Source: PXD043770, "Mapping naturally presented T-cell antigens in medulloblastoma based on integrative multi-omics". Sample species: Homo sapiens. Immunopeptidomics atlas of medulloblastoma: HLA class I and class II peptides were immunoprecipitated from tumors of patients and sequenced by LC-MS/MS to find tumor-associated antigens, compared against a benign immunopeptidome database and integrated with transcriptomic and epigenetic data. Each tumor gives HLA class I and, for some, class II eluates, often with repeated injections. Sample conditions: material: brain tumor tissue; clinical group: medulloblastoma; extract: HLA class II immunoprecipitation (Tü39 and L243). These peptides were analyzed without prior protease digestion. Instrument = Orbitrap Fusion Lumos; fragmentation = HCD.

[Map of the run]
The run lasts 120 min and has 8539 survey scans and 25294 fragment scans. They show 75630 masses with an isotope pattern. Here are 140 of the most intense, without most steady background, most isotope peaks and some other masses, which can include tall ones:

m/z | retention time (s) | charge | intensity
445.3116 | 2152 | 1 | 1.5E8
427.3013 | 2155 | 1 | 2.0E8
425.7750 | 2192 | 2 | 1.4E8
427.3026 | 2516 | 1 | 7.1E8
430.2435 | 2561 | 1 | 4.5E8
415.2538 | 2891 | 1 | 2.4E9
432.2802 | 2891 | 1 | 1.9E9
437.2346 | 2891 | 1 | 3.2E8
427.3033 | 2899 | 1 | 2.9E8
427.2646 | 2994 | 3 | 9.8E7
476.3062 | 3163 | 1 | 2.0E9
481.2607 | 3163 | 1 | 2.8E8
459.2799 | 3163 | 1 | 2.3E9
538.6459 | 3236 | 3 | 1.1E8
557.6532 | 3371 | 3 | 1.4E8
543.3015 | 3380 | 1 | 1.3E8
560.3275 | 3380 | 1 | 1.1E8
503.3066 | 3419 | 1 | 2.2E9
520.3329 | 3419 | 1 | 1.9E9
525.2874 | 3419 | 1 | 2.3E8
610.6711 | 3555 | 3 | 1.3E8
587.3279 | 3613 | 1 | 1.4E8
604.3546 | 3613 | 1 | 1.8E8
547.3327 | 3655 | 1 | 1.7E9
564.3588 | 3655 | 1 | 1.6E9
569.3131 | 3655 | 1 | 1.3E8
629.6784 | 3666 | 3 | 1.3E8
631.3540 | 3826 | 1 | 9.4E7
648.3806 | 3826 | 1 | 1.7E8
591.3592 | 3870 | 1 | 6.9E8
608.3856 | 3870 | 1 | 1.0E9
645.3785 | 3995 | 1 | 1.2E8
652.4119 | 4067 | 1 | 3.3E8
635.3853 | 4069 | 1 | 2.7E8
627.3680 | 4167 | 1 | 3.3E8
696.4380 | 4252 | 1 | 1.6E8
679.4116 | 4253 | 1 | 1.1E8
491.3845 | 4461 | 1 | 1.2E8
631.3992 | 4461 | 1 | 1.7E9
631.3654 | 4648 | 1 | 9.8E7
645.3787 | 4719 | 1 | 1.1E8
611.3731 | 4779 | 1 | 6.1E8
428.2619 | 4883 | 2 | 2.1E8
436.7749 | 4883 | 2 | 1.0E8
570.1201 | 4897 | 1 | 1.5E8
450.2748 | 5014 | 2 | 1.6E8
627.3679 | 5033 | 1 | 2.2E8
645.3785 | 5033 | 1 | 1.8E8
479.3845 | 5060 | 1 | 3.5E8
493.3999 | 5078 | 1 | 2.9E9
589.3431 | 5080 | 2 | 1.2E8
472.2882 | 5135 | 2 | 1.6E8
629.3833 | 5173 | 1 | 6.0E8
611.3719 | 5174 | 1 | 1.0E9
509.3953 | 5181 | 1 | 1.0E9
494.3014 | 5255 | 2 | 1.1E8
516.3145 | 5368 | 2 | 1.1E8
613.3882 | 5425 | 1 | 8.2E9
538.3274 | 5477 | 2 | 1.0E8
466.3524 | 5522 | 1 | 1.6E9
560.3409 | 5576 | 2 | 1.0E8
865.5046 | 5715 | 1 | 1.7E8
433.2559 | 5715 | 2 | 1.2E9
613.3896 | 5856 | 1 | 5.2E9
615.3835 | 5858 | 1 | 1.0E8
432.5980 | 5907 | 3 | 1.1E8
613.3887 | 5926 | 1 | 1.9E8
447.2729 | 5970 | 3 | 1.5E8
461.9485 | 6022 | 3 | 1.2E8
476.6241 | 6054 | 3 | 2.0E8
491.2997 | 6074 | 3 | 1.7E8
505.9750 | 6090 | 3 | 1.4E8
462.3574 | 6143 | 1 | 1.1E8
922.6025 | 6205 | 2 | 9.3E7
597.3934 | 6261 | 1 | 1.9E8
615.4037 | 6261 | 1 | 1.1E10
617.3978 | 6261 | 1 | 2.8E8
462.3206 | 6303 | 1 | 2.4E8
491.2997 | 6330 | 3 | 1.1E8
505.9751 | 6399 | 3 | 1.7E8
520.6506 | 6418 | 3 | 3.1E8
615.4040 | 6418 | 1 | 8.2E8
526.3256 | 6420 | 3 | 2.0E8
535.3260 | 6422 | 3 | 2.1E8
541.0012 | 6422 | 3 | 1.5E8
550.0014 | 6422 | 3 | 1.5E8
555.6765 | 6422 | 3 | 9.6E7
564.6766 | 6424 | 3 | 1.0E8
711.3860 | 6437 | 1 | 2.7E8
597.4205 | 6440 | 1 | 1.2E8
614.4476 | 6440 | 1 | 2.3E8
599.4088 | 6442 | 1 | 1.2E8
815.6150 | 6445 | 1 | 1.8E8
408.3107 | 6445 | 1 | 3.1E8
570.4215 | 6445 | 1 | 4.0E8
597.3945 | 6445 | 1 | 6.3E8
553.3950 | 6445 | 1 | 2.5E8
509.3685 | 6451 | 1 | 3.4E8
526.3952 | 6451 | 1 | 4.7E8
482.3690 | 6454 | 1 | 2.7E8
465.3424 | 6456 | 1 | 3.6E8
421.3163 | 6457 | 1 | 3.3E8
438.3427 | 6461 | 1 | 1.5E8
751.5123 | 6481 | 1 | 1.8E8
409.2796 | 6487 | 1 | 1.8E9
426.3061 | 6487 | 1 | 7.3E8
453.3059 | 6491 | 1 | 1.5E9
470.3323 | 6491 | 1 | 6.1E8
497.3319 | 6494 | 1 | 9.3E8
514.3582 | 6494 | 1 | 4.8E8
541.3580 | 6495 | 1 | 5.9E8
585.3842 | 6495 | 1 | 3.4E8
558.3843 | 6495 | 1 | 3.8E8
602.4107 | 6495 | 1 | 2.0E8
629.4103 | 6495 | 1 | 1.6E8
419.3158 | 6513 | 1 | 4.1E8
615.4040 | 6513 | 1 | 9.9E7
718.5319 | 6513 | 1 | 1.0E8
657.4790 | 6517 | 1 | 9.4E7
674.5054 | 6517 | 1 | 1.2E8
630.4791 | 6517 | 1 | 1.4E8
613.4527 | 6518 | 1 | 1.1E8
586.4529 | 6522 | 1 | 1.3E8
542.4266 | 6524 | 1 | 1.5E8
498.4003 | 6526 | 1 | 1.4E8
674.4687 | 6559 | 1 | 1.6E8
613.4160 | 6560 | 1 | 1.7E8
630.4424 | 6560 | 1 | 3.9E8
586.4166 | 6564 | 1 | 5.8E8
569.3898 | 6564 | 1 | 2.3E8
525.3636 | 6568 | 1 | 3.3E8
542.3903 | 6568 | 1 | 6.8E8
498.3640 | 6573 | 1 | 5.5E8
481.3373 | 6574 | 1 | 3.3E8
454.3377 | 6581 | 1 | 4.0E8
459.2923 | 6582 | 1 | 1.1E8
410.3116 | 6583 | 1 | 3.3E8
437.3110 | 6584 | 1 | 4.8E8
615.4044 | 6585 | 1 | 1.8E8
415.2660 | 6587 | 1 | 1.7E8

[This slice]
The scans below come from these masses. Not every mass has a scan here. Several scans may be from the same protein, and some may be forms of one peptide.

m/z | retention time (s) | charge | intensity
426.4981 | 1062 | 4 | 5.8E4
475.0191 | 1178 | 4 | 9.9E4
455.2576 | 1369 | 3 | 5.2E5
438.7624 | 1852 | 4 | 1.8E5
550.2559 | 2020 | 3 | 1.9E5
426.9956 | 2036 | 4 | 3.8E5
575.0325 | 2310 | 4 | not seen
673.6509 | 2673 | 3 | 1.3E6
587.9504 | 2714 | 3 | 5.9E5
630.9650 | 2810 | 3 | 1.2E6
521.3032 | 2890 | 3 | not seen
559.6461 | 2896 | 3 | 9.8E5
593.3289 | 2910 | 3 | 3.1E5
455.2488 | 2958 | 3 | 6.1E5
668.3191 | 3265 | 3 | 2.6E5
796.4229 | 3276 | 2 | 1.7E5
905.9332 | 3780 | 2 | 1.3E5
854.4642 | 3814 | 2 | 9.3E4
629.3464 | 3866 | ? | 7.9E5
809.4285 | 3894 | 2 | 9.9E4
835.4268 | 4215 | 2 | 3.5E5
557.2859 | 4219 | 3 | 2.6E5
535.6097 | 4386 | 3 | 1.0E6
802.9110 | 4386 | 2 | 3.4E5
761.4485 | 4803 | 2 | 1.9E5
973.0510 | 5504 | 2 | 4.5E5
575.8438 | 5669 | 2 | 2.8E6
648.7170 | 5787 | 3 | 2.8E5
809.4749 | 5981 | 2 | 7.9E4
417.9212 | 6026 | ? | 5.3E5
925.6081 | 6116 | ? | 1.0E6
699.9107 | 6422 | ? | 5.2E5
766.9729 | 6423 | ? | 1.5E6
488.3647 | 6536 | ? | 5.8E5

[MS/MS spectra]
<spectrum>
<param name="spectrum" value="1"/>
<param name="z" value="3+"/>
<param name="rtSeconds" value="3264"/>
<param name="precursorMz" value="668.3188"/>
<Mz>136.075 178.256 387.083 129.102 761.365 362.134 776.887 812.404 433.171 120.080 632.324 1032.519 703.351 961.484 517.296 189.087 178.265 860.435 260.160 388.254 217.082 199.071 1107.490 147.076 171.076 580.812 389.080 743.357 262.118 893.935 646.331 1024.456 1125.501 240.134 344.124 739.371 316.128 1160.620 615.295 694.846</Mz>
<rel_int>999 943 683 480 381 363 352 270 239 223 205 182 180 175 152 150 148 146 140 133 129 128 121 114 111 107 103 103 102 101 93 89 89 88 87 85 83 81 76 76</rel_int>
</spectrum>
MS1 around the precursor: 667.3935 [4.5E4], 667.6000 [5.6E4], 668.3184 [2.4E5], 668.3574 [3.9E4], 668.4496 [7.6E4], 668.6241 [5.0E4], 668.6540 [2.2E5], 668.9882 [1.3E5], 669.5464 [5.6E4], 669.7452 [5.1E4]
Call: ESYAFNMKATVEDEKLQ [very high, 99%]
Source protein: Heat shock cognate 71 kDa protein (HSPA8, P11142)
Peak assignments: imm F (120.08); imm Y (136.08); y1 (147.08); a2 (189.09); b2-18 (199.07); b2 (217.08); y2 (260.16); internal-FN (262.12); b3-18 (362.13); y3 (388.25); b4-18 (433.17); y4 (517.30); y10^2 (580.81); y5-17 (615.30); y5 (632.32); y11^2 (646.33); y12^2 (703.35); y6-18 (743.36); y6 (761.37); y13^2 (776.89); y14^2 (812.40); y7 (860.44); y15^2 (893.94); y8 (961.48); b9-18 (1024.46); y9 (1032.52); b10-18 (1125.50); y10 (1160.62)

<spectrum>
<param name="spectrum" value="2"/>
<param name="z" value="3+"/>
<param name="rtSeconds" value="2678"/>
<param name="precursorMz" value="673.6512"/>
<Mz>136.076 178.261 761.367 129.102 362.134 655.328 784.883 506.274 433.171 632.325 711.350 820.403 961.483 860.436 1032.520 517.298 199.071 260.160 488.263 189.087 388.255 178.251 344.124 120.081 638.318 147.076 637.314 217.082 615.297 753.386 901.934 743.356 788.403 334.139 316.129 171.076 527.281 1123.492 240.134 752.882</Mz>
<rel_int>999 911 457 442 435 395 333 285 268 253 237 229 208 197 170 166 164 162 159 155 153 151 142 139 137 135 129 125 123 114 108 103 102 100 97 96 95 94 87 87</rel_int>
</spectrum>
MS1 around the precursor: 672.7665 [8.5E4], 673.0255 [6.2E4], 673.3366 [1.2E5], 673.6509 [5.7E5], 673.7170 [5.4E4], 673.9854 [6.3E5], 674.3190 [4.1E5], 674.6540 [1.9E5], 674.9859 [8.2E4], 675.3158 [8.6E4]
Compared with scan 1, this peptide measures about 16.00 Da heavier. Recurring here: scan 1's y2, y3, y4, y5, y6, y7, y8 and y9. Shifted by that mass, divided by the ion's charge: scan 1's y12^2 to 711.35, y13^2 to 784.88, y14^2 to 820.40, y15^2 to 901.93.
Call: ESYAFNM[Oxidation]KATVEDEKLQ [very high, 99%]
Source protein: Heat shock cognate 71 kDa protein (HSPA8, P11142)
Peak assignments: imm F (120.08); imm Y (136.08); y1 (147.08); a2 (189.09); b2-18 (199.07); b2 (217.08); y2 (260.16); b3-18 (362.13); y3 (388.26); b4-18 (433.17); y4 (517.30); y5-17 (615.30); y5 (632.33); y12^2 (711.35); y6-18 (743.36); y13-64^2 (752.88); y13-64^2 13C (753.39); y6 (761.37); y13^2 (784.88); y14-64^2 (788.40); y14^2 (820.40); y7 (860.44); y15^2 (901.93); y8 (961.48); y9 (1032.52)

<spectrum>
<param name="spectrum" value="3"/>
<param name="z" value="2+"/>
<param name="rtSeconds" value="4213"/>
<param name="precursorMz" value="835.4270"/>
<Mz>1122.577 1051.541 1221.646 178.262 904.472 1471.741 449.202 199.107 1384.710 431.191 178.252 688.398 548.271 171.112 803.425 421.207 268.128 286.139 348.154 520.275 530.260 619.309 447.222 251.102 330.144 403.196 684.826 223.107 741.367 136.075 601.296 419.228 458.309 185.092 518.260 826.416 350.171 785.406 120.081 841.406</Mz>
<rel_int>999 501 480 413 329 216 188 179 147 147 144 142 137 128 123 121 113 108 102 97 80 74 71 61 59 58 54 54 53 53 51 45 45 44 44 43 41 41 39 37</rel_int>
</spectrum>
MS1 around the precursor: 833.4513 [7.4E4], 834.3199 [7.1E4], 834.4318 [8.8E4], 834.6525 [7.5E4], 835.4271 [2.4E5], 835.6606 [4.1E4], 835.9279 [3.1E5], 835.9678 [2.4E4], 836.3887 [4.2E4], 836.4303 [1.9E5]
Call: TPSYVAFTDTERLIG [very high, 99%]
Source protein: Heat shock cognate 71 kDa protein (HSPA8, P11142) (or a close relative)
Peak assignments: imm F (120.08); imm Y (136.08); a2 (171.11); internal-PS (185.09); b2 (199.11); internal-SY-28 (223.11); internal-SY (251.10); b3-18 (268.13); b3 (286.14); internal-PSY-18 (330.14); internal-PSY (348.15); internal-SYV (350.17); internal-VAFT (419.23); a4 (421.21); b4-18 (431.19); internal-PSYV (447.22); b4 (449.20); y4 (458.31); internal-PSYVA (518.26); a5 (520.28); b5-18 (530.26); b5 (548.27); b6-18 (601.30); b6 (619.31); b12^2 (684.83); y6 (688.40); b13^2 (741.37); y7 (803.43); prec-18^2 (826.42); y8 (904.47); y9 (1051.54); y10 (1122.58); y11 (1221.65); y12 (1384.71); y13 (1471.74)

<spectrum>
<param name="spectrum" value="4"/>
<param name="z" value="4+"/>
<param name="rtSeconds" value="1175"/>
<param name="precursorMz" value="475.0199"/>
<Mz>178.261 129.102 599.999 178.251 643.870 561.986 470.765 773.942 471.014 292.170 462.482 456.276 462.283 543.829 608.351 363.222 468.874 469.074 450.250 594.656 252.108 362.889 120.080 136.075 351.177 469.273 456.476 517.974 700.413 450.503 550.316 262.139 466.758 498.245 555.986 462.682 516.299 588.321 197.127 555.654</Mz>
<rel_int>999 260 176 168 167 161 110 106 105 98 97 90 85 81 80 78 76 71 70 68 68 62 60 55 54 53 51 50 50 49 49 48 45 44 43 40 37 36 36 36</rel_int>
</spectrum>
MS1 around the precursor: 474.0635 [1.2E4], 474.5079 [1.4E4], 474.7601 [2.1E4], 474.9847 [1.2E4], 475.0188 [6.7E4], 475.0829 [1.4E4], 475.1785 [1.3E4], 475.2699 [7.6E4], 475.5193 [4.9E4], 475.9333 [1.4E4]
Call: VNHFIAEFKRKHKKD [very high, 99%]
Source protein: Heat shock cognate 71 kDa protein (HSPA8, P11142)
Peak assignments: imm F (120.08); y2 (262.14); b3 (351.18); y8^3 (362.89); y8^3 13C (363.22); y14^4 (450.25); y14^4 13C (450.50); prec-17^4 (470.77); prec-17^4 13C (471.01); b4 (498.25); y12^3 (516.30); y8^2 (543.83); y13^3 (561.99); y14^3 (600.00); y9^2 (608.35); y10^2 (643.87); y11^2 (700.41); y12^2 (773.94)

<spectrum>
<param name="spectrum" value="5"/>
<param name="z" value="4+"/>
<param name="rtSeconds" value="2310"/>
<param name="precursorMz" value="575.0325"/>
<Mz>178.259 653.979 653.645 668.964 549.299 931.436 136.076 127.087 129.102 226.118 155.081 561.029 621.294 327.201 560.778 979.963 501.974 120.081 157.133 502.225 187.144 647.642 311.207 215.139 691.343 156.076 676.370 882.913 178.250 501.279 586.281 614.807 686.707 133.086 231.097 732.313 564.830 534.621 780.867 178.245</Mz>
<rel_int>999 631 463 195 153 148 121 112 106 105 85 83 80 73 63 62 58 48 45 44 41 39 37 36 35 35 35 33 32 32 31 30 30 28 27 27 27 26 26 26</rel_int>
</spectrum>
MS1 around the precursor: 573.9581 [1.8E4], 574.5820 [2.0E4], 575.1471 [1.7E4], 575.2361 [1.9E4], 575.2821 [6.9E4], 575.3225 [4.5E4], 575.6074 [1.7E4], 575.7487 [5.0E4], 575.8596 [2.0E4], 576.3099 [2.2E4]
Call: GPALPPGFKARGTAEDEERDPS [high, 90%]
Source protein: GPALPP motifs-containing protein 1 (GPALPP1, Q8IXQ4)
Peak assignments: imm F (120.08); a2 (127.09); b2 (155.08); b3 (226.12); internal-PGFKA (501.28); y21^4 (560.78); y21^4 13C (561.03); y17^3 (621.29); y18^3 (653.65); y18^3 13C (653.98); y19^3 (691.34); y6 (732.31); y14^2 (780.87); y16^2 (882.91); y17^2 (931.44); y18^2 (979.96)

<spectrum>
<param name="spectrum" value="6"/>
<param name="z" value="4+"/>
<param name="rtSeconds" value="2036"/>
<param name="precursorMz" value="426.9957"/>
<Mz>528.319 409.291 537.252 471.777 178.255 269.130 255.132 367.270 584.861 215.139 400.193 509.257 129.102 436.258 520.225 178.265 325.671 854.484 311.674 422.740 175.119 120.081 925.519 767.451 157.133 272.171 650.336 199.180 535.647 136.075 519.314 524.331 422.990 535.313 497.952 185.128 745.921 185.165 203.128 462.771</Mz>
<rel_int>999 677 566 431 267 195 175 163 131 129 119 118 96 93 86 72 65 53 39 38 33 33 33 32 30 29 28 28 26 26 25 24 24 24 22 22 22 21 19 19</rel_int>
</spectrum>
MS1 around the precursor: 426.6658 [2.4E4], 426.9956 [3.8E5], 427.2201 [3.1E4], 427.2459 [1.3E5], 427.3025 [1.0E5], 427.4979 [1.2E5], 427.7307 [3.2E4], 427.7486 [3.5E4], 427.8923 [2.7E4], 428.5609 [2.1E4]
Call: RENHILASGSVRIPR [very high, 99%]
Source protein: Protein sidekick-1 (SDK1, Q7Z5N4)
Peak assignments: internal-LA-28 (157.13); y1 (175.12); internal-LA (185.13); b4^2 (269.13); y2 (272.17); b5^2 (325.67); b3 (400.19); prec-17^4 (422.74); prec-17^4 13C (422.99); y8^2 (436.26); y9-18^2 (462.77); y9^2 (471.78); a4 (509.26); y10-18^2 (519.31); b4-17 (520.23); y4-17 (524.33); y10^2 (528.32); b4 (537.25); y11^2 (584.86); b5 (650.34); y7-17 (767.45); y8-17 (854.48); y9-17 (925.52)

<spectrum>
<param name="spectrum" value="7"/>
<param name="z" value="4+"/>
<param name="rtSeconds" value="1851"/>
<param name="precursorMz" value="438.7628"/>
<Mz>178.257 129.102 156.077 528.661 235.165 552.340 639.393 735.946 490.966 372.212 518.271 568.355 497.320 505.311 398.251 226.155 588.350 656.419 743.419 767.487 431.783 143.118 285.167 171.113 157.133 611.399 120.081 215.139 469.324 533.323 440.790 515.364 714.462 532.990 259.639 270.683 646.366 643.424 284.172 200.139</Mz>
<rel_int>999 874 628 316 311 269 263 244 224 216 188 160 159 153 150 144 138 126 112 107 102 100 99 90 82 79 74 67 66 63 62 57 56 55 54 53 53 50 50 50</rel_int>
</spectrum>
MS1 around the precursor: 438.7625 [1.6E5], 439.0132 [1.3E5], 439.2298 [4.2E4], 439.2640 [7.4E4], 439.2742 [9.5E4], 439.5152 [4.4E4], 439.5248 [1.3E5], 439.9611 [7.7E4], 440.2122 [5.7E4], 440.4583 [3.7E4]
Call: GARLVAAKLEPKSFKH [very high, 99%]
Source protein: Transmembrane 9 superfamily member 2 (TM9SF2, Q99805)
Peak assignments: imm F (120.08); y1 (156.08); y4^2 (259.64); y2 (284.17); b3 (285.17); y6^2 (372.21); b4 (398.25); b9-18^2 (431.78); b9^2 (440.79); a5 (469.32); b5 (497.32); b10^2 (505.31); y4 (518.27); b15^3 (532.99); b15^3 13C (533.32); b6 (568.36); internal-PKSFK (588.35); a7 (611.40); b7 (639.39); y5 (646.37); y6 (743.42); b8 (767.49)

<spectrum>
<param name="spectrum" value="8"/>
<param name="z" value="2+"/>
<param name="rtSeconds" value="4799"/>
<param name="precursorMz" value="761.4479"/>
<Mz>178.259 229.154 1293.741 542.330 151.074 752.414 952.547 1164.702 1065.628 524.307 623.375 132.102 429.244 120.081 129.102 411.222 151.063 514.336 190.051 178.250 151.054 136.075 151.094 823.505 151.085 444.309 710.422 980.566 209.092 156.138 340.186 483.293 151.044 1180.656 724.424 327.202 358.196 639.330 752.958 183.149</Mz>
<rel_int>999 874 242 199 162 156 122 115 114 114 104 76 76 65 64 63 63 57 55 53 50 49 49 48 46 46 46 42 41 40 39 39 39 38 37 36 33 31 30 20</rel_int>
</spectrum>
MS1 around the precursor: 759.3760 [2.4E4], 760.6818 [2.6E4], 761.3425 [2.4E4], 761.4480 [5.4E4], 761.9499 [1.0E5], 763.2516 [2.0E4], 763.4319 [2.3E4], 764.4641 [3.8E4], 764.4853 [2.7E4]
Call: SKNVIPALELVEPI [very high, 99%]
Source protein: Prosaposin (PSAP, P07602)
Peak assignments: y1 (132.10); y2 (229.15); internal-NVI (327.20); y3-18 (340.19); y3 (358.20); internal-PALE (411.22); b4 (429.24); a5 (514.34); b10-18^2 (524.31); b5 (542.33); internal-PALELV (623.38); b7 (710.42); b8 (823.51); b9 (952.55); y9 (980.57); b10 (1065.63); b11 (1164.70); b12 (1293.74)

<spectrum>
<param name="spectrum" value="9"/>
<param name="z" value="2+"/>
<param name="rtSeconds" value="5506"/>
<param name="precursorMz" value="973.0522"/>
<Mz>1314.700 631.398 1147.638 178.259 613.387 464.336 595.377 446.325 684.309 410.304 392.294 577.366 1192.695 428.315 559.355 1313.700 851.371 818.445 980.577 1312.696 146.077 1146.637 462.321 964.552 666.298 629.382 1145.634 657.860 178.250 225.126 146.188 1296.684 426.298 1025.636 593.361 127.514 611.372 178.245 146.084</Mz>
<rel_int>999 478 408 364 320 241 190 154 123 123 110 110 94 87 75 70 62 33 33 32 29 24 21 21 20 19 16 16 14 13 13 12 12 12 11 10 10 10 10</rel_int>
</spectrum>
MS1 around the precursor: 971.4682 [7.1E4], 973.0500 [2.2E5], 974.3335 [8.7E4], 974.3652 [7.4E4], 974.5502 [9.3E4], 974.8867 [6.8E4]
Call: no peptide assigned

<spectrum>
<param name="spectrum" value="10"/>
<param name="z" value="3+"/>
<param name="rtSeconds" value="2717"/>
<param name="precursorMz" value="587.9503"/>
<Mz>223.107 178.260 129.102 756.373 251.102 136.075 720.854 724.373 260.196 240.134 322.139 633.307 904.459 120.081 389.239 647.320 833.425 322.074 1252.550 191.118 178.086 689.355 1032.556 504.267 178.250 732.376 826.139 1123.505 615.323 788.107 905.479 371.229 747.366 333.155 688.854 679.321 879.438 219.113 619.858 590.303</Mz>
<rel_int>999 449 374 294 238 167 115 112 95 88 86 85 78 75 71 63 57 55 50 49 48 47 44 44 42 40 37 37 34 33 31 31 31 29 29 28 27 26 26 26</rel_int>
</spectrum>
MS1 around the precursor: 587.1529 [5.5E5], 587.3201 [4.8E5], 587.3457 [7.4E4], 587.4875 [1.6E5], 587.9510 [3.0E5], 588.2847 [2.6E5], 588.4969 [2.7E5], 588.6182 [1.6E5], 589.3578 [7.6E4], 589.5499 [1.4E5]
Call: SYAFNM[Oxidation]KATVEDEKL [very high, 99%]
Source protein: Heat shock cognate 71 kDa protein (HSPA8, P11142)
Peak assignments: imm F (120.08); imm Y (136.08); internal-AF-28 (191.12); internal-AF (219.11); a2 (223.11); b2 (251.10); y2 (260.20); b3 (322.14); internal-AFN (333.16); y3-18 (371.23); y3 (389.24); y4 (504.27); y10^2 (590.30); y11-64^2 (615.32); y5 (633.31); y11^2 (647.32); y12-64^2 (688.85); y12-64^2 13C (689.36); y12^2 (720.85); y13-64^2 (724.37); y6 (732.38); y13-18^2 (747.37); y13^2 (756.37); y7 (833.43); y8 (904.46); y9 (1032.56)

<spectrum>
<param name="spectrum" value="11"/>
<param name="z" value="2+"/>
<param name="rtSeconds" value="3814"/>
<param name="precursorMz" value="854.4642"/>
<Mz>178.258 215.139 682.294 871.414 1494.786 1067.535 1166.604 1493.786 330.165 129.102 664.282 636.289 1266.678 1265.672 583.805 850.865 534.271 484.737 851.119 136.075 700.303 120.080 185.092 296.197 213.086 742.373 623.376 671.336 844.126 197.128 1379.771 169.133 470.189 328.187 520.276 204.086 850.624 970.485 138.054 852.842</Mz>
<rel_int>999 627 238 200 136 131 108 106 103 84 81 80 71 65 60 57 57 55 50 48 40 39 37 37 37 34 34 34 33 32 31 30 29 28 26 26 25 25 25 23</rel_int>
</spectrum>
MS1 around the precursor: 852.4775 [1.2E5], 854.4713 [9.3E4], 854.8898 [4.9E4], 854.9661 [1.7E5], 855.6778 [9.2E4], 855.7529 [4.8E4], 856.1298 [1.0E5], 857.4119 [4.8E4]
Call: IDGEKQAEPVVVLDPV [very high, 99%]
Source protein: Shootin-1 (SHTN1, A0MZ66)
Peak assignments: internal-DP-28 (185.09); y2-18 (197.13); internal-DP (213.09); y2 (215.14); internal-PVV (296.20); internal-VLD (328.19); y3 (330.17); b9^2 (484.74); b10^2 (534.27); b11^2 (583.81); y6-18 (623.38); b6 (671.34); b7 (742.37); b8 (871.41); b10 (1067.54); b11 (1166.60); b12 (1265.67); b12 13C (1266.68); b14 (1493.79); b14 13C (1494.79)

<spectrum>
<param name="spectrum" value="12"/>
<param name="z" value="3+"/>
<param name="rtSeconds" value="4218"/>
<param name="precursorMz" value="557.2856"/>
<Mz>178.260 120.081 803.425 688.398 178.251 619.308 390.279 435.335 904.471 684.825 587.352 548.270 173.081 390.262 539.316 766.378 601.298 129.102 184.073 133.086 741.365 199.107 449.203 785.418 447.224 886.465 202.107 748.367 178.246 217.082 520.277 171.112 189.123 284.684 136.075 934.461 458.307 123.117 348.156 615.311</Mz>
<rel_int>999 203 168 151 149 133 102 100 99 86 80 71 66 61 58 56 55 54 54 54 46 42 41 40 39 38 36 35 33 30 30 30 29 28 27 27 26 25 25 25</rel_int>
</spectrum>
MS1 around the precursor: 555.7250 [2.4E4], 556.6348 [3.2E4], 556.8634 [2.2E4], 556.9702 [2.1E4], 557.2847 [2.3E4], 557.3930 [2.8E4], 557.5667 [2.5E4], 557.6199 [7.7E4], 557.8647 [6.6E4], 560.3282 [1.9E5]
The same neutral mass as scan 3, at another charge and at about the same time. Shared peaks include scan 3's b5, b6, b12^2, b13^2, y4, y6, y7 and y8.
Call: TPSYVAFTDTERLIG [very high, 99%]
Source protein: Heat shock cognate 71 kDa protein (HSPA8, P11142) (or a close relative)
Peak assignments: imm F (120.08); imm Y (136.08); a2 (171.11); y2 (189.12); b2 (199.11); internal-TD (217.08); internal-PSY (348.16); internal-PSYV (447.22); b4 (449.20); y4 (458.31); a5 (520.28); b5 (548.27); y5 (587.35); b6-18 (601.30); b6 (619.31); b12^2 (684.83); y6 (688.40); b13^2 (741.37); b7-18 (748.37); b7 (766.38); y7-18 (785.42); y7 (803.43); y8-18 (886.47); y8 (904.47)

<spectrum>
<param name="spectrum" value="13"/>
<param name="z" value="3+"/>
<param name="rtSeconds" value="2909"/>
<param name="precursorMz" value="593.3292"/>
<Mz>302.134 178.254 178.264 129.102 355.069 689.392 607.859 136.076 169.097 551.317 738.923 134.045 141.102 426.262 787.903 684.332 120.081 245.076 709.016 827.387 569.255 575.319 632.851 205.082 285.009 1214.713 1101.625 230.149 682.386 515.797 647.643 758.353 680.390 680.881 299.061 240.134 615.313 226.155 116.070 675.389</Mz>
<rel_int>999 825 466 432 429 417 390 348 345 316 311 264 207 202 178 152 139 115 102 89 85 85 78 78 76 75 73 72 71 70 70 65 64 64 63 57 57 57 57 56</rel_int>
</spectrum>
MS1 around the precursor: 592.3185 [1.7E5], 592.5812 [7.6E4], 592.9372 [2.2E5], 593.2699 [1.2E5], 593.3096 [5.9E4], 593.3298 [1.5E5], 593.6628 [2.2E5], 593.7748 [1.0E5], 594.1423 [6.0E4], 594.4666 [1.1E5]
Call: TKKGSITSVQAIYVPAD [very high, 99%]
Source protein: ATP synthase F(1) complex subunit beta, mitochondrial (ATP5F1B, P06576)
Peak assignments: y1 (134.05); imm Y (136.08); internal-PA-28 (141.10); internal-PA (169.10); y2 (205.08); b2 (230.15); y3 (302.13); b10^2 (515.80); b11^2 (551.32); b12^2 (607.86); b13-18^2 (680.39); b13-17^2 (680.88); b13^2 (689.39); b14^2 (738.92); b11 (1101.63); b12 (1214.71)

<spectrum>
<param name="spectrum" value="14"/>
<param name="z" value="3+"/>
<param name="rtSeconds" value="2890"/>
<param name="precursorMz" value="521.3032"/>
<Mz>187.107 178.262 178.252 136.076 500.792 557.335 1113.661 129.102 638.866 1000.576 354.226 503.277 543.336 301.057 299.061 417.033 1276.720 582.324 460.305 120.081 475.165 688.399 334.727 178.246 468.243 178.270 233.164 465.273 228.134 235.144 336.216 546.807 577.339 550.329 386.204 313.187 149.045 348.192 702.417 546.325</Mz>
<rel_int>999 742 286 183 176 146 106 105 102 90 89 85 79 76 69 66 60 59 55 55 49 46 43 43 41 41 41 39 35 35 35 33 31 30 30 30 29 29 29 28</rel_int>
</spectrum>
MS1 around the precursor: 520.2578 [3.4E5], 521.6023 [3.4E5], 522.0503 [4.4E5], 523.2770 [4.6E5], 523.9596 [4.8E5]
Call: KKGSITSVQAIYVPA [very high, 99%]
Source protein: ATP synthase F(1) complex subunit beta, mitochondrial (ATP5F1B, P06576)
Peak assignments: b2^2 (129.10); imm Y (136.08); y2 (187.11); internal-VQ (228.13); internal-QAI (313.19); internal-AIY (348.19); internal-SVQA (386.20); b9^2 (465.27); b10^2 (500.79); b11^2 (557.34); b12^2 (638.87); b13^2 (688.40); b7 (702.42); b10 (1000.58); b11 (1113.66); b12 (1276.72)

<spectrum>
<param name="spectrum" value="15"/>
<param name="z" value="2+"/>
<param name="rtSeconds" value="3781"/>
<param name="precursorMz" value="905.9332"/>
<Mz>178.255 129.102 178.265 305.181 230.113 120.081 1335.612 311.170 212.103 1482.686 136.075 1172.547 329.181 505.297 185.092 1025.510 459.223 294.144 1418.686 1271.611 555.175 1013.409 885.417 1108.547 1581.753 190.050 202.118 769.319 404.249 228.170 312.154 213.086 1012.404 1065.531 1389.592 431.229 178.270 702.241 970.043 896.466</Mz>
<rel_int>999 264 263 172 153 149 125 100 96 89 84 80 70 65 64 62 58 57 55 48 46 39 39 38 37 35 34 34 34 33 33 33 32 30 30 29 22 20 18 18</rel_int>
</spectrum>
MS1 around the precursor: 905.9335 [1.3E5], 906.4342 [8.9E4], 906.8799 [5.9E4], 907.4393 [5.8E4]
Call: QTVFYM[Oxidation]EDYLTVKTG [very high, 99%]
Source protein: Protein arginine N-methyltransferase 1 (PRMT1, Q99873)
Peak assignments: imm F (120.08); imm Y (136.08); a2 (202.12); b2-18 (212.10); b2-17 (213.09); internal-VK (228.17); b2 (230.11); y3 (305.18); b3-18 (311.17); b3-17 (312.15); b3 (329.18); y4 (404.25); b4-17 (459.22); y5 (505.30); internal-YM[Oxidation]ED (555.18); b6-17 (769.32); y8 (896.47); b8-18 (1012.40); b8-18 13C (1013.41); y9 (1025.51); y10-64 (1108.55); y10 (1172.55); y11-64 (1271.61); y11 (1335.61); b11-18 (1389.59); y12-64 (1418.69); y12 (1482.69); y13 (1581.75)

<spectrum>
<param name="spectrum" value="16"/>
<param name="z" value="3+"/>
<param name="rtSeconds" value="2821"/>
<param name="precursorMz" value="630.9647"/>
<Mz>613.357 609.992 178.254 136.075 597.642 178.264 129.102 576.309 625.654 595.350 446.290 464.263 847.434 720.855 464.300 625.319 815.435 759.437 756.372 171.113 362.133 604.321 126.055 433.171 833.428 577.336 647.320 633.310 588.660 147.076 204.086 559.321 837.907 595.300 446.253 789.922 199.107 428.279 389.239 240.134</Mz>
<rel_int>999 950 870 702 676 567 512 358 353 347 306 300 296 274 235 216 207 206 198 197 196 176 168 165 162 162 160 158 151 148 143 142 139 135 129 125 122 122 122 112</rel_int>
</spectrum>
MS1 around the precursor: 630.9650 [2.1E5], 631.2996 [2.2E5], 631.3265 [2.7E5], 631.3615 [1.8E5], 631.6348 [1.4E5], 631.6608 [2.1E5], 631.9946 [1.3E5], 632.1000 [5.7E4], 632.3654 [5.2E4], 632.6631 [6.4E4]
Against scan 2, the neutral mass is about 128.06 Da lighter. Moved by the same mass, divided by the ion's charge: that scan's y4 to 389.24 (y3 here), y6 to 633.31 (y5 here), y8 to 833.43 (y7 here), y12^2 to 647.32 (y11^2 here), y13^2 to 720.86 (y12^2 here).
Call: ESYAFNM[Oxidation]KATVEDEKL [high, 90%]
Source protein: Heat shock cognate 71 kDa protein (HSPA8, P11142)
Peak assignments: imm Y (136.08); b3-18 (362.13); y3 (389.24); b4-18 (433.17); y5 (633.31); y11^2 (647.32); y12^2 (720.86); y13^2 (756.37); y7 (833.43); y14^2 (837.91)

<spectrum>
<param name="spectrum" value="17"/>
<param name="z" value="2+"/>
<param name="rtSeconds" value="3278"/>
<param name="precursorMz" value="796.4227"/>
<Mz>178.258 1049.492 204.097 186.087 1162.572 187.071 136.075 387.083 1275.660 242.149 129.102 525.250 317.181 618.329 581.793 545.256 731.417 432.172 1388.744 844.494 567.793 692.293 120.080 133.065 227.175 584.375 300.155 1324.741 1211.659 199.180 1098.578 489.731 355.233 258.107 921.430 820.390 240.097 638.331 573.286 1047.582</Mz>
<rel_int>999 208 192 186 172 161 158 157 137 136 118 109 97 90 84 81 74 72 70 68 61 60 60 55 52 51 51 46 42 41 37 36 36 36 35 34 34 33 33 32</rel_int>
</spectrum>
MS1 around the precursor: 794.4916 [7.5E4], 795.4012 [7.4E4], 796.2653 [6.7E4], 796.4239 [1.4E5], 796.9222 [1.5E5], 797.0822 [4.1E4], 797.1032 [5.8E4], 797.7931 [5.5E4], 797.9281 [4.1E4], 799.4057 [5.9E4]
Call: SSEQIM[Oxidation]KTGALLLQG [very high, 99%]
Source protein: Apoptosis regulator BAX (BAX, Q07812)
Peak assignments: y2-18 (186.09); y2-17 (187.07); internal-LL-28 (199.18); y2 (204.10); internal-LL (227.18); internal-EQ-18 (240.10); internal-QI (242.15); internal-EQ (258.11); y3-17 (300.16); y3 (317.18); internal-LLQ (355.23); b4 (432.17); b9^2 (489.73); b10^2 (525.25); b5 (545.26); b11^2 (581.79); b12^2 (638.33); b6 (692.29); b7 (820.39); b8 (921.43); y10 (1047.58); b10 (1049.49); b11-64 (1098.58); b11 (1162.57); b12-64 (1211.66); b12 (1275.66); b13-64 (1324.74); b13 (1388.74)

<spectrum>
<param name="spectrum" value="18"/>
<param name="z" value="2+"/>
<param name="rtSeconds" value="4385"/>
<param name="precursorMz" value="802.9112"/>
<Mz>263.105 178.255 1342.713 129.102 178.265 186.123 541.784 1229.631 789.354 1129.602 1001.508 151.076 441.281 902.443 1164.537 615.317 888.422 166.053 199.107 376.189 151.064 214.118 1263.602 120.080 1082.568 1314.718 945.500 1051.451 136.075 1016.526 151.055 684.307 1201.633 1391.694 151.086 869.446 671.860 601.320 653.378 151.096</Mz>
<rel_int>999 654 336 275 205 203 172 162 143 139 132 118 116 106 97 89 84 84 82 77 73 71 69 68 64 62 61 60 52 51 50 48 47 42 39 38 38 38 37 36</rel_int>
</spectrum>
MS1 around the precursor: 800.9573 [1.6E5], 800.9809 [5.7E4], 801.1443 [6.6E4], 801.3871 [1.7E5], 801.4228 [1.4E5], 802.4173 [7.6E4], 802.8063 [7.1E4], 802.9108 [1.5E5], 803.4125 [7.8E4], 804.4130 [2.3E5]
Call: NVKVLDFEHFLPM[Oxidation] [very high, 99%]
Source protein: Myosin light polypeptide 6 (MYL6, P60660)
Peak assignments: imm F (120.08); y1 (166.05); a2 (186.12); y2-64 (199.11); b2 (214.12); y2 (263.11); y3 (376.19); b4 (441.28); b9^2 (541.78); b10^2 (615.32); b11^2 (671.86); y6 (789.35); b8 (945.50); y8 (1051.45); b9 (1082.57); y9 (1164.54); a10 (1201.63); b10 (1229.63); y10 (1263.60); a11 (1314.72); b11 (1342.71); y11 (1391.69)

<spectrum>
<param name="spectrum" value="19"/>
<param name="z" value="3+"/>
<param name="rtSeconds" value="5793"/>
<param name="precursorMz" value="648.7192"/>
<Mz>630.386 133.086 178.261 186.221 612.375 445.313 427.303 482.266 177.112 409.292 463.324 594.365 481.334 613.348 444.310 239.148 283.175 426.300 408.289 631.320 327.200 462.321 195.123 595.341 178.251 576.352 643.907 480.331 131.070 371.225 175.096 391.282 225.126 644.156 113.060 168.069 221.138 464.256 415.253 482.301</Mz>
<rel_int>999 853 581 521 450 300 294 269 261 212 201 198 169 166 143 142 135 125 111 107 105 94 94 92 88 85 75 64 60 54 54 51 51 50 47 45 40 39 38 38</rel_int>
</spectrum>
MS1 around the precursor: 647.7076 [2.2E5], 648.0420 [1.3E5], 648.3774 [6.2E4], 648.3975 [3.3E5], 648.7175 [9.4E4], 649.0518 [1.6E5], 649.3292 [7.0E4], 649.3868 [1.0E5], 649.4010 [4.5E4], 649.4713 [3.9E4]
Call: no peptide assigned

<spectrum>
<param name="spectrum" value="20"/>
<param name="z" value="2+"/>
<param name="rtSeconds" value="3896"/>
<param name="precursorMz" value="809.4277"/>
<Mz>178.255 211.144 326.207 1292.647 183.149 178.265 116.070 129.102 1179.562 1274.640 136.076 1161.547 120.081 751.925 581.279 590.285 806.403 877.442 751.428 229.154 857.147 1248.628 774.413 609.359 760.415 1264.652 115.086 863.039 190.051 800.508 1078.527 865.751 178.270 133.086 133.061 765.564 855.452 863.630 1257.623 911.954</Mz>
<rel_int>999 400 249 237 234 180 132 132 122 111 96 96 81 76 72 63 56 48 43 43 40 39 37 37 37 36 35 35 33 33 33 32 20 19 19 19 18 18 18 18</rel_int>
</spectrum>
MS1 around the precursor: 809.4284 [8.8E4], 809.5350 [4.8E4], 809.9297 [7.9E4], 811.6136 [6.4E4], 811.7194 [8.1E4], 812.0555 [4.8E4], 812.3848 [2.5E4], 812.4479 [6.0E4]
Call: KSEFSQVASNTIPLP [very high, 99%]
Source protein: Fibulin-2 (FBLN2, P98095)
Peak assignments: y1 (116.07); imm F (120.08); y2-18 (211.14); y2 (229.15); y3 (326.21); b11-18^2 (581.28); b11^2 (590.29); b7 (806.40); b8 (877.44); b11-18 (1161.55); b11 (1179.56); a12 (1264.65); b12-18 (1274.64); b12 (1292.65)

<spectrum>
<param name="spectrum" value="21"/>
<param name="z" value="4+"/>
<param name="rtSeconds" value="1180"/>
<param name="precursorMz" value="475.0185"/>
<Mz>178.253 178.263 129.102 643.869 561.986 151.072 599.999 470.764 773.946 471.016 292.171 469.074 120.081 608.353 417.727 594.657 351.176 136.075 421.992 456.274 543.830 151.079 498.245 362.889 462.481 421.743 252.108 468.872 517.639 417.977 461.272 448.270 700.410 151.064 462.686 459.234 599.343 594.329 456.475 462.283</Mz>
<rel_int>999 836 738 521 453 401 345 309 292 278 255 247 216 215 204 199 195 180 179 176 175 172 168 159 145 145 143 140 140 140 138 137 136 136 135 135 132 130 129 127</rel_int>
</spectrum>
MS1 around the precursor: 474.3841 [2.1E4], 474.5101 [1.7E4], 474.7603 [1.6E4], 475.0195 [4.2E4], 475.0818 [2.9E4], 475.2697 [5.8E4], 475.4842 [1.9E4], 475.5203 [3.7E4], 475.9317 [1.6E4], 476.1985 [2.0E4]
Same precursor as scan 4 and at about the same time. Shared peaks include that scan's y8^2, y8^3, y9^2, y10^2, y11^2, y12^2, y13^3 and y14^3.
Call: VNHFIAEFKRKHKKD [very high, 99%]
Source protein: Heat shock cognate 71 kDa protein (HSPA8, P11142)
Peak assignments: imm F (120.08); b3 (351.18); y8^3 (362.89); y13^4 (421.74); y13^4 13C (421.99); prec-17^4 (470.76); prec-17^4 13C (471.02); b4 (498.25); y8^2 (543.83); y13^3 (561.99); y9-18^2 (599.34); y14^3 (600.00); y9^2 (608.35); y10^2 (643.87); y11^2 (700.41); y12^2 (773.95)

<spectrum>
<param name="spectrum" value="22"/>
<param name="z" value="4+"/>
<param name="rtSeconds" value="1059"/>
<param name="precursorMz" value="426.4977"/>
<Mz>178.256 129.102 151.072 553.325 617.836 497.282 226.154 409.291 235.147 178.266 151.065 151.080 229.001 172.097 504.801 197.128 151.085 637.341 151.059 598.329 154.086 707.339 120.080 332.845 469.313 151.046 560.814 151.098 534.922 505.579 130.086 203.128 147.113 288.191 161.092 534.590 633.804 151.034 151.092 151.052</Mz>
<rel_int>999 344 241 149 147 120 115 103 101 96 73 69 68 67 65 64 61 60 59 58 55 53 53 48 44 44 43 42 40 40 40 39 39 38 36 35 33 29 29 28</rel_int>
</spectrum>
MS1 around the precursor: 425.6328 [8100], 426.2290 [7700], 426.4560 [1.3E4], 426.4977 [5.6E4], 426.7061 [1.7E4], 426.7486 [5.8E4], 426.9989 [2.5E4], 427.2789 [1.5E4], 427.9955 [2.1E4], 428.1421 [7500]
Call: SGRPVTPPRTANPPKK [high, 90%]
Source protein: Serine/threonine-protein phosphatase PP1-beta catalytic subunit (PPP1CB, P62140)
Peak assignments: y1-18 (129.10); y1-17 (130.09); y1 (147.11); b3^2 (151.09); y4 (469.31); b5 (497.28); y9^2 (504.80); y10^2 (553.33); b11^2 (560.81); b6 (598.33); b12^2 (617.84)

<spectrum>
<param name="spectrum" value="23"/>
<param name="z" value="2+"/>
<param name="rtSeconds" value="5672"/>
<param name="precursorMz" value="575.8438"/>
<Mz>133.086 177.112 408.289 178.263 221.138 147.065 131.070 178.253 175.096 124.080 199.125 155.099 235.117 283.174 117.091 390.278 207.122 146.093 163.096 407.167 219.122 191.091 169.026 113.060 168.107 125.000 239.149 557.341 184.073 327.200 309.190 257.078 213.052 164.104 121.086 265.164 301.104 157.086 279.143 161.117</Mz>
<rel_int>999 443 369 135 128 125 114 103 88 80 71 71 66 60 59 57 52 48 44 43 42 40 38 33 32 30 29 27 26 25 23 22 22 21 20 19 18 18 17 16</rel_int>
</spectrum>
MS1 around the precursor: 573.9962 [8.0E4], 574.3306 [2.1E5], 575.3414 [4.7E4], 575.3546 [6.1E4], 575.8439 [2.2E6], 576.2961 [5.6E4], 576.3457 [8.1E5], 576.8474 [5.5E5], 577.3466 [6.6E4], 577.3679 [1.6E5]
Call: no confident match

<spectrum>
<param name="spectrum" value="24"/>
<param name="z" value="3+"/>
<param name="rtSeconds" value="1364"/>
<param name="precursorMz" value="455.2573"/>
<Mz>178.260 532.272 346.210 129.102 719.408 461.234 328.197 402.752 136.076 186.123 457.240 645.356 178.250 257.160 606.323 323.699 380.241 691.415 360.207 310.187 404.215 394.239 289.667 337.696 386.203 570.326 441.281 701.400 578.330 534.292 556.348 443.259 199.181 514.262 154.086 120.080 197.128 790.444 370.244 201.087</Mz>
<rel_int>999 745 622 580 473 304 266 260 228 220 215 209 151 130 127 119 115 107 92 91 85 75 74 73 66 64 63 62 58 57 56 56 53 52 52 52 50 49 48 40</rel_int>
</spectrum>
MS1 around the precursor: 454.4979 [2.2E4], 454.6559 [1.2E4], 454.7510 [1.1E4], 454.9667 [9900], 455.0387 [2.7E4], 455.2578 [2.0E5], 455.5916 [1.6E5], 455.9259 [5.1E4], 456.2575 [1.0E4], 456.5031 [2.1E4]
Call: GKKEYLIAGKAEG [very high, 99%]
Source protein: Metalloproteinase inhibitor 2 (TIMP2, P16035)
Peak assignments: imm Y (136.08); b2 (186.12); internal-AGK (257.16); internal-AGKA (328.20); b6^2 (360.21); internal-IAGK (370.24); y4-18 (386.20); y4 (404.22); b4 (443.26); y5 (461.23); y6-18 (514.26); y6 (532.27); internal-KEYL (534.29); a5 (578.33); b5 (606.32); y7 (645.36); a6 (691.42); b6-18 (701.40); b6 (719.41)

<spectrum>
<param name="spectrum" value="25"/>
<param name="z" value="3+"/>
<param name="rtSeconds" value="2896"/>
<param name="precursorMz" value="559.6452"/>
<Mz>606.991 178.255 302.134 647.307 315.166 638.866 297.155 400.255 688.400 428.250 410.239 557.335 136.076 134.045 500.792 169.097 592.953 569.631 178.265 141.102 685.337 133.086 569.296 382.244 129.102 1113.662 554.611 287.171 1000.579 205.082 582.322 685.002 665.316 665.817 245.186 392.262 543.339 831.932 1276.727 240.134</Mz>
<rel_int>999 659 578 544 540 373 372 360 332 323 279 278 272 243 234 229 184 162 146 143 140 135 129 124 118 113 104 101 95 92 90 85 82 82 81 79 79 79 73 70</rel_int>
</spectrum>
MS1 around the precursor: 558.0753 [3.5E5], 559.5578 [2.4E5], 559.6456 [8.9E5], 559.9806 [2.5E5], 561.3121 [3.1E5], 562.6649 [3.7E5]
Compared with scan 13, the neutral mass is about 101.05 Da lighter. Recurring here: that scan's y1, y2 and y3. Shifted by that mass, divided by the ion's charge: that scan's b11 to 1000.58 (b10 here), b11^2 to 500.79 (b10^2 here), b12 to 1113.66 (b11 here), b12^2 to 557.34 (b11^2 here), b13^2 to 638.87 (b12^2 here).
Call: KKGSITSVQAIYVPAD [high, 90%]
Source protein: ATP synthase F(1) complex subunit beta, mitochondrial (ATP5F1B, P06576)
Peak assignments: b2^2 (129.10); y1 (134.05); imm Y (136.08); y2 (205.08); internal-SVQ-18 (297.16); y3 (302.13); internal-SVQ (315.17); b10^2 (500.79); b11^2 (557.34); b12^2 (638.87); b13^2 (688.40); b10 (1000.58); b11 (1113.66); b12 (1276.73)

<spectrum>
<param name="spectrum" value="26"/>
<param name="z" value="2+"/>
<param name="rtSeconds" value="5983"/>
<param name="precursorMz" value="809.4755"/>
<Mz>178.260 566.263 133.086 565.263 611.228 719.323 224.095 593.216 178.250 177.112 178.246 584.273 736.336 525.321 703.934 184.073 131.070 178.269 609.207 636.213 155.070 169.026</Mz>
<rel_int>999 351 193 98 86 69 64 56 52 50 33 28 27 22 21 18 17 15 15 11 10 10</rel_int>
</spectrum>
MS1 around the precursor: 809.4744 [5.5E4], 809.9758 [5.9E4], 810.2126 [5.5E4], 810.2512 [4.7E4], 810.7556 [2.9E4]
Call: unidentified

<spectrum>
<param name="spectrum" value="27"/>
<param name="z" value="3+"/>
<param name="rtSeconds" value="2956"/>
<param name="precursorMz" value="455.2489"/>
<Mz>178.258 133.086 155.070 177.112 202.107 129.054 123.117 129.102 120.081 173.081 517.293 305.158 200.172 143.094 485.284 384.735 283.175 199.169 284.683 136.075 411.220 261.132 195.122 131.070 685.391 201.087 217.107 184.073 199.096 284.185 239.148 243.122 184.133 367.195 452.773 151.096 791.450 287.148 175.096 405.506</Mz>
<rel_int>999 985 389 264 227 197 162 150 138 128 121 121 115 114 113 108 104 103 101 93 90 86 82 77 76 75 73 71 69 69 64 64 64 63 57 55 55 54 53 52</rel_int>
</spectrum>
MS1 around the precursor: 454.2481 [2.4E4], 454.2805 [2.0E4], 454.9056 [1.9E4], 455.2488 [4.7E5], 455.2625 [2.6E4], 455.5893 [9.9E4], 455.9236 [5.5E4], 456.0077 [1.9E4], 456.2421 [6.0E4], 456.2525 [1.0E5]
Call: unassigned

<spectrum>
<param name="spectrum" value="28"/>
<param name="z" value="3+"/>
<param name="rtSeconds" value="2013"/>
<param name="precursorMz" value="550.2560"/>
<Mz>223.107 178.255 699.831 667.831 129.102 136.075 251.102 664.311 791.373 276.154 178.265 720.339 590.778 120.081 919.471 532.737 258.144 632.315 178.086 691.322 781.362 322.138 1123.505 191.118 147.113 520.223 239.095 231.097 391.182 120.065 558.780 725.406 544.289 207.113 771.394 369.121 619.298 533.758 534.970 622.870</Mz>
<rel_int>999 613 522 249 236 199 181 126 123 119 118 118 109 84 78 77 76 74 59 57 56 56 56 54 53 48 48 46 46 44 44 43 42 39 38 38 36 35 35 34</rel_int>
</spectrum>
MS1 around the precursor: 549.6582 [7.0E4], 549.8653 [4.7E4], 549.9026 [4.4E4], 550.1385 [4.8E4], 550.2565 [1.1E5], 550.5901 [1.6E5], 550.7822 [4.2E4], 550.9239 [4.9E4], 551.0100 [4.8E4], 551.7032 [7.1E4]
Against scan 10, this peptide measures about 113.08 Da lighter. Recurring here: scan 10's b2 and b3. Moved by the same mass: scan 10's y2 to 147.11 (y1 here), y3 to 276.15 (y2 here), y4 to 391.18 (y3 here), y5 to 520.22 (y4 here), y6 to 619.30 (y5 here).
Call: SYAFNM[Oxidation]KATVEDEK [very high, 99%]
Source protein: Heat shock cognate 71 kDa protein (HSPA8, P11142)
Peak assignments: imm F (120.08); y1-18 (129.10); imm Y (136.08); y1 (147.11); a2 (223.11); b2 (251.10); y2-18 (258.14); y2 (276.15); b3 (322.14); y3 (391.18); y4 (520.22); y9^2 (533.76); y10-64^2 (558.78); y10^2 (590.78); y5 (619.30); y11-64^2 (632.32); y11^2 (664.31); y12-64^2 (667.83); y12-17^2 (691.32); y12^2 (699.83); y6 (720.34); y13^2 (781.36); y7 (791.37); y8 (919.47)

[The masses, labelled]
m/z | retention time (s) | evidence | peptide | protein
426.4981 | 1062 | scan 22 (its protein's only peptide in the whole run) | SGRPVTPPRTANPPKK | PPP1CB (rests on one peptide)
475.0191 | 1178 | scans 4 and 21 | VNHFIAEFKRKHKKD | HSPA8
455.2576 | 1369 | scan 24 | GKKEYLIAGKAEG | TIMP2
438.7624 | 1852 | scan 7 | GARLVAAKLEPKSFKH | TM9SF2
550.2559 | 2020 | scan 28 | SYAFNM[Oxidation]KATVEDEK | HSPA8
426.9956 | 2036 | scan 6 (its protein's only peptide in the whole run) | RENHILASGSVRIPR | SDK1 (rests on one peptide)
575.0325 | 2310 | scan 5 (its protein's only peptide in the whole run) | GPALPPGFKARGTAEDEERDPS | GPALPP1 (rests on one peptide)
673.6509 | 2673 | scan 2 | ESYAFNM[Oxidation]KATVEDEKLQ | HSPA8
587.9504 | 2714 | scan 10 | SYAFNM[Oxidation]KATVEDEKL | HSPA8
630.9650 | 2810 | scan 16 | ESYAFNM[Oxidation]KATVEDEKL | HSPA8
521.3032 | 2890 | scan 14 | KKGSITSVQAIYVPA | ATP5F1B
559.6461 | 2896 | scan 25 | KKGSITSVQAIYVPAD | ATP5F1B
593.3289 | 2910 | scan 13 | TKKGSITSVQAIYVPAD | ATP5F1B
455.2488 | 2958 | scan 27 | unassigned | -
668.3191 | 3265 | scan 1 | ESYAFNMKATVEDEKLQ | HSPA8
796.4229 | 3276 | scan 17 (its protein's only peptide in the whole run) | SSEQIM[Oxidation]KTGALLLQG | BAX (rests on one peptide)
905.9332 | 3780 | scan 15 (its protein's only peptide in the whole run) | QTVFYM[Oxidation]EDYLTVKTG | PRMT1 (rests on one peptide)
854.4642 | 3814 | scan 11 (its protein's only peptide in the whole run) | IDGEKQAEPVVVLDPV | SHTN1 (rests on one peptide)
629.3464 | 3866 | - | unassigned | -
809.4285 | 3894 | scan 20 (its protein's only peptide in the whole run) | KSEFSQVASNTIPLP | FBLN2 (rests on one peptide)
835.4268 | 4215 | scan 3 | TPSYVAFTDTERLIG | HSPA8 (or a close relative)
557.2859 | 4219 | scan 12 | TPSYVAFTDTERLIG | HSPA8 (or a close relative)
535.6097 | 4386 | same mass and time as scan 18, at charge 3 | NVKVLDFEHFLPM[Oxidation] | MYL6
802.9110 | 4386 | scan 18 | NVKVLDFEHFLPM[Oxidation] | MYL6
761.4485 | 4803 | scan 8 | SKNVIPALELVEPI | PSAP
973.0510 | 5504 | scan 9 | unassigned | -
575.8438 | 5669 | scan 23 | unassigned | -
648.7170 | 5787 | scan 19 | unassigned | -
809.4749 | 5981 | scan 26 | unassigned | -
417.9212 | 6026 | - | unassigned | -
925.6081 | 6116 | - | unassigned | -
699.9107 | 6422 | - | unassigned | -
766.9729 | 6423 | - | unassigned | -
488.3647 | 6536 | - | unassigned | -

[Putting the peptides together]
- Scans 1, 2, 3, 4, 10, 12, 16, 21 and 28: 6 peptides of Heat shock cognate 71 kDa protein (HSPA8, P11142). These scans cover residues 38-52, 238-252 and 543-559 of its 646 residues. 1 of the peptides could also come from a close relative.
- Scans 13, 14 and 25: 3 peptides of ATP synthase F(1) complex subunit beta, mitochondrial (ATP5F1B, P06576). These scans cover residues 349-365 of its 529 residues.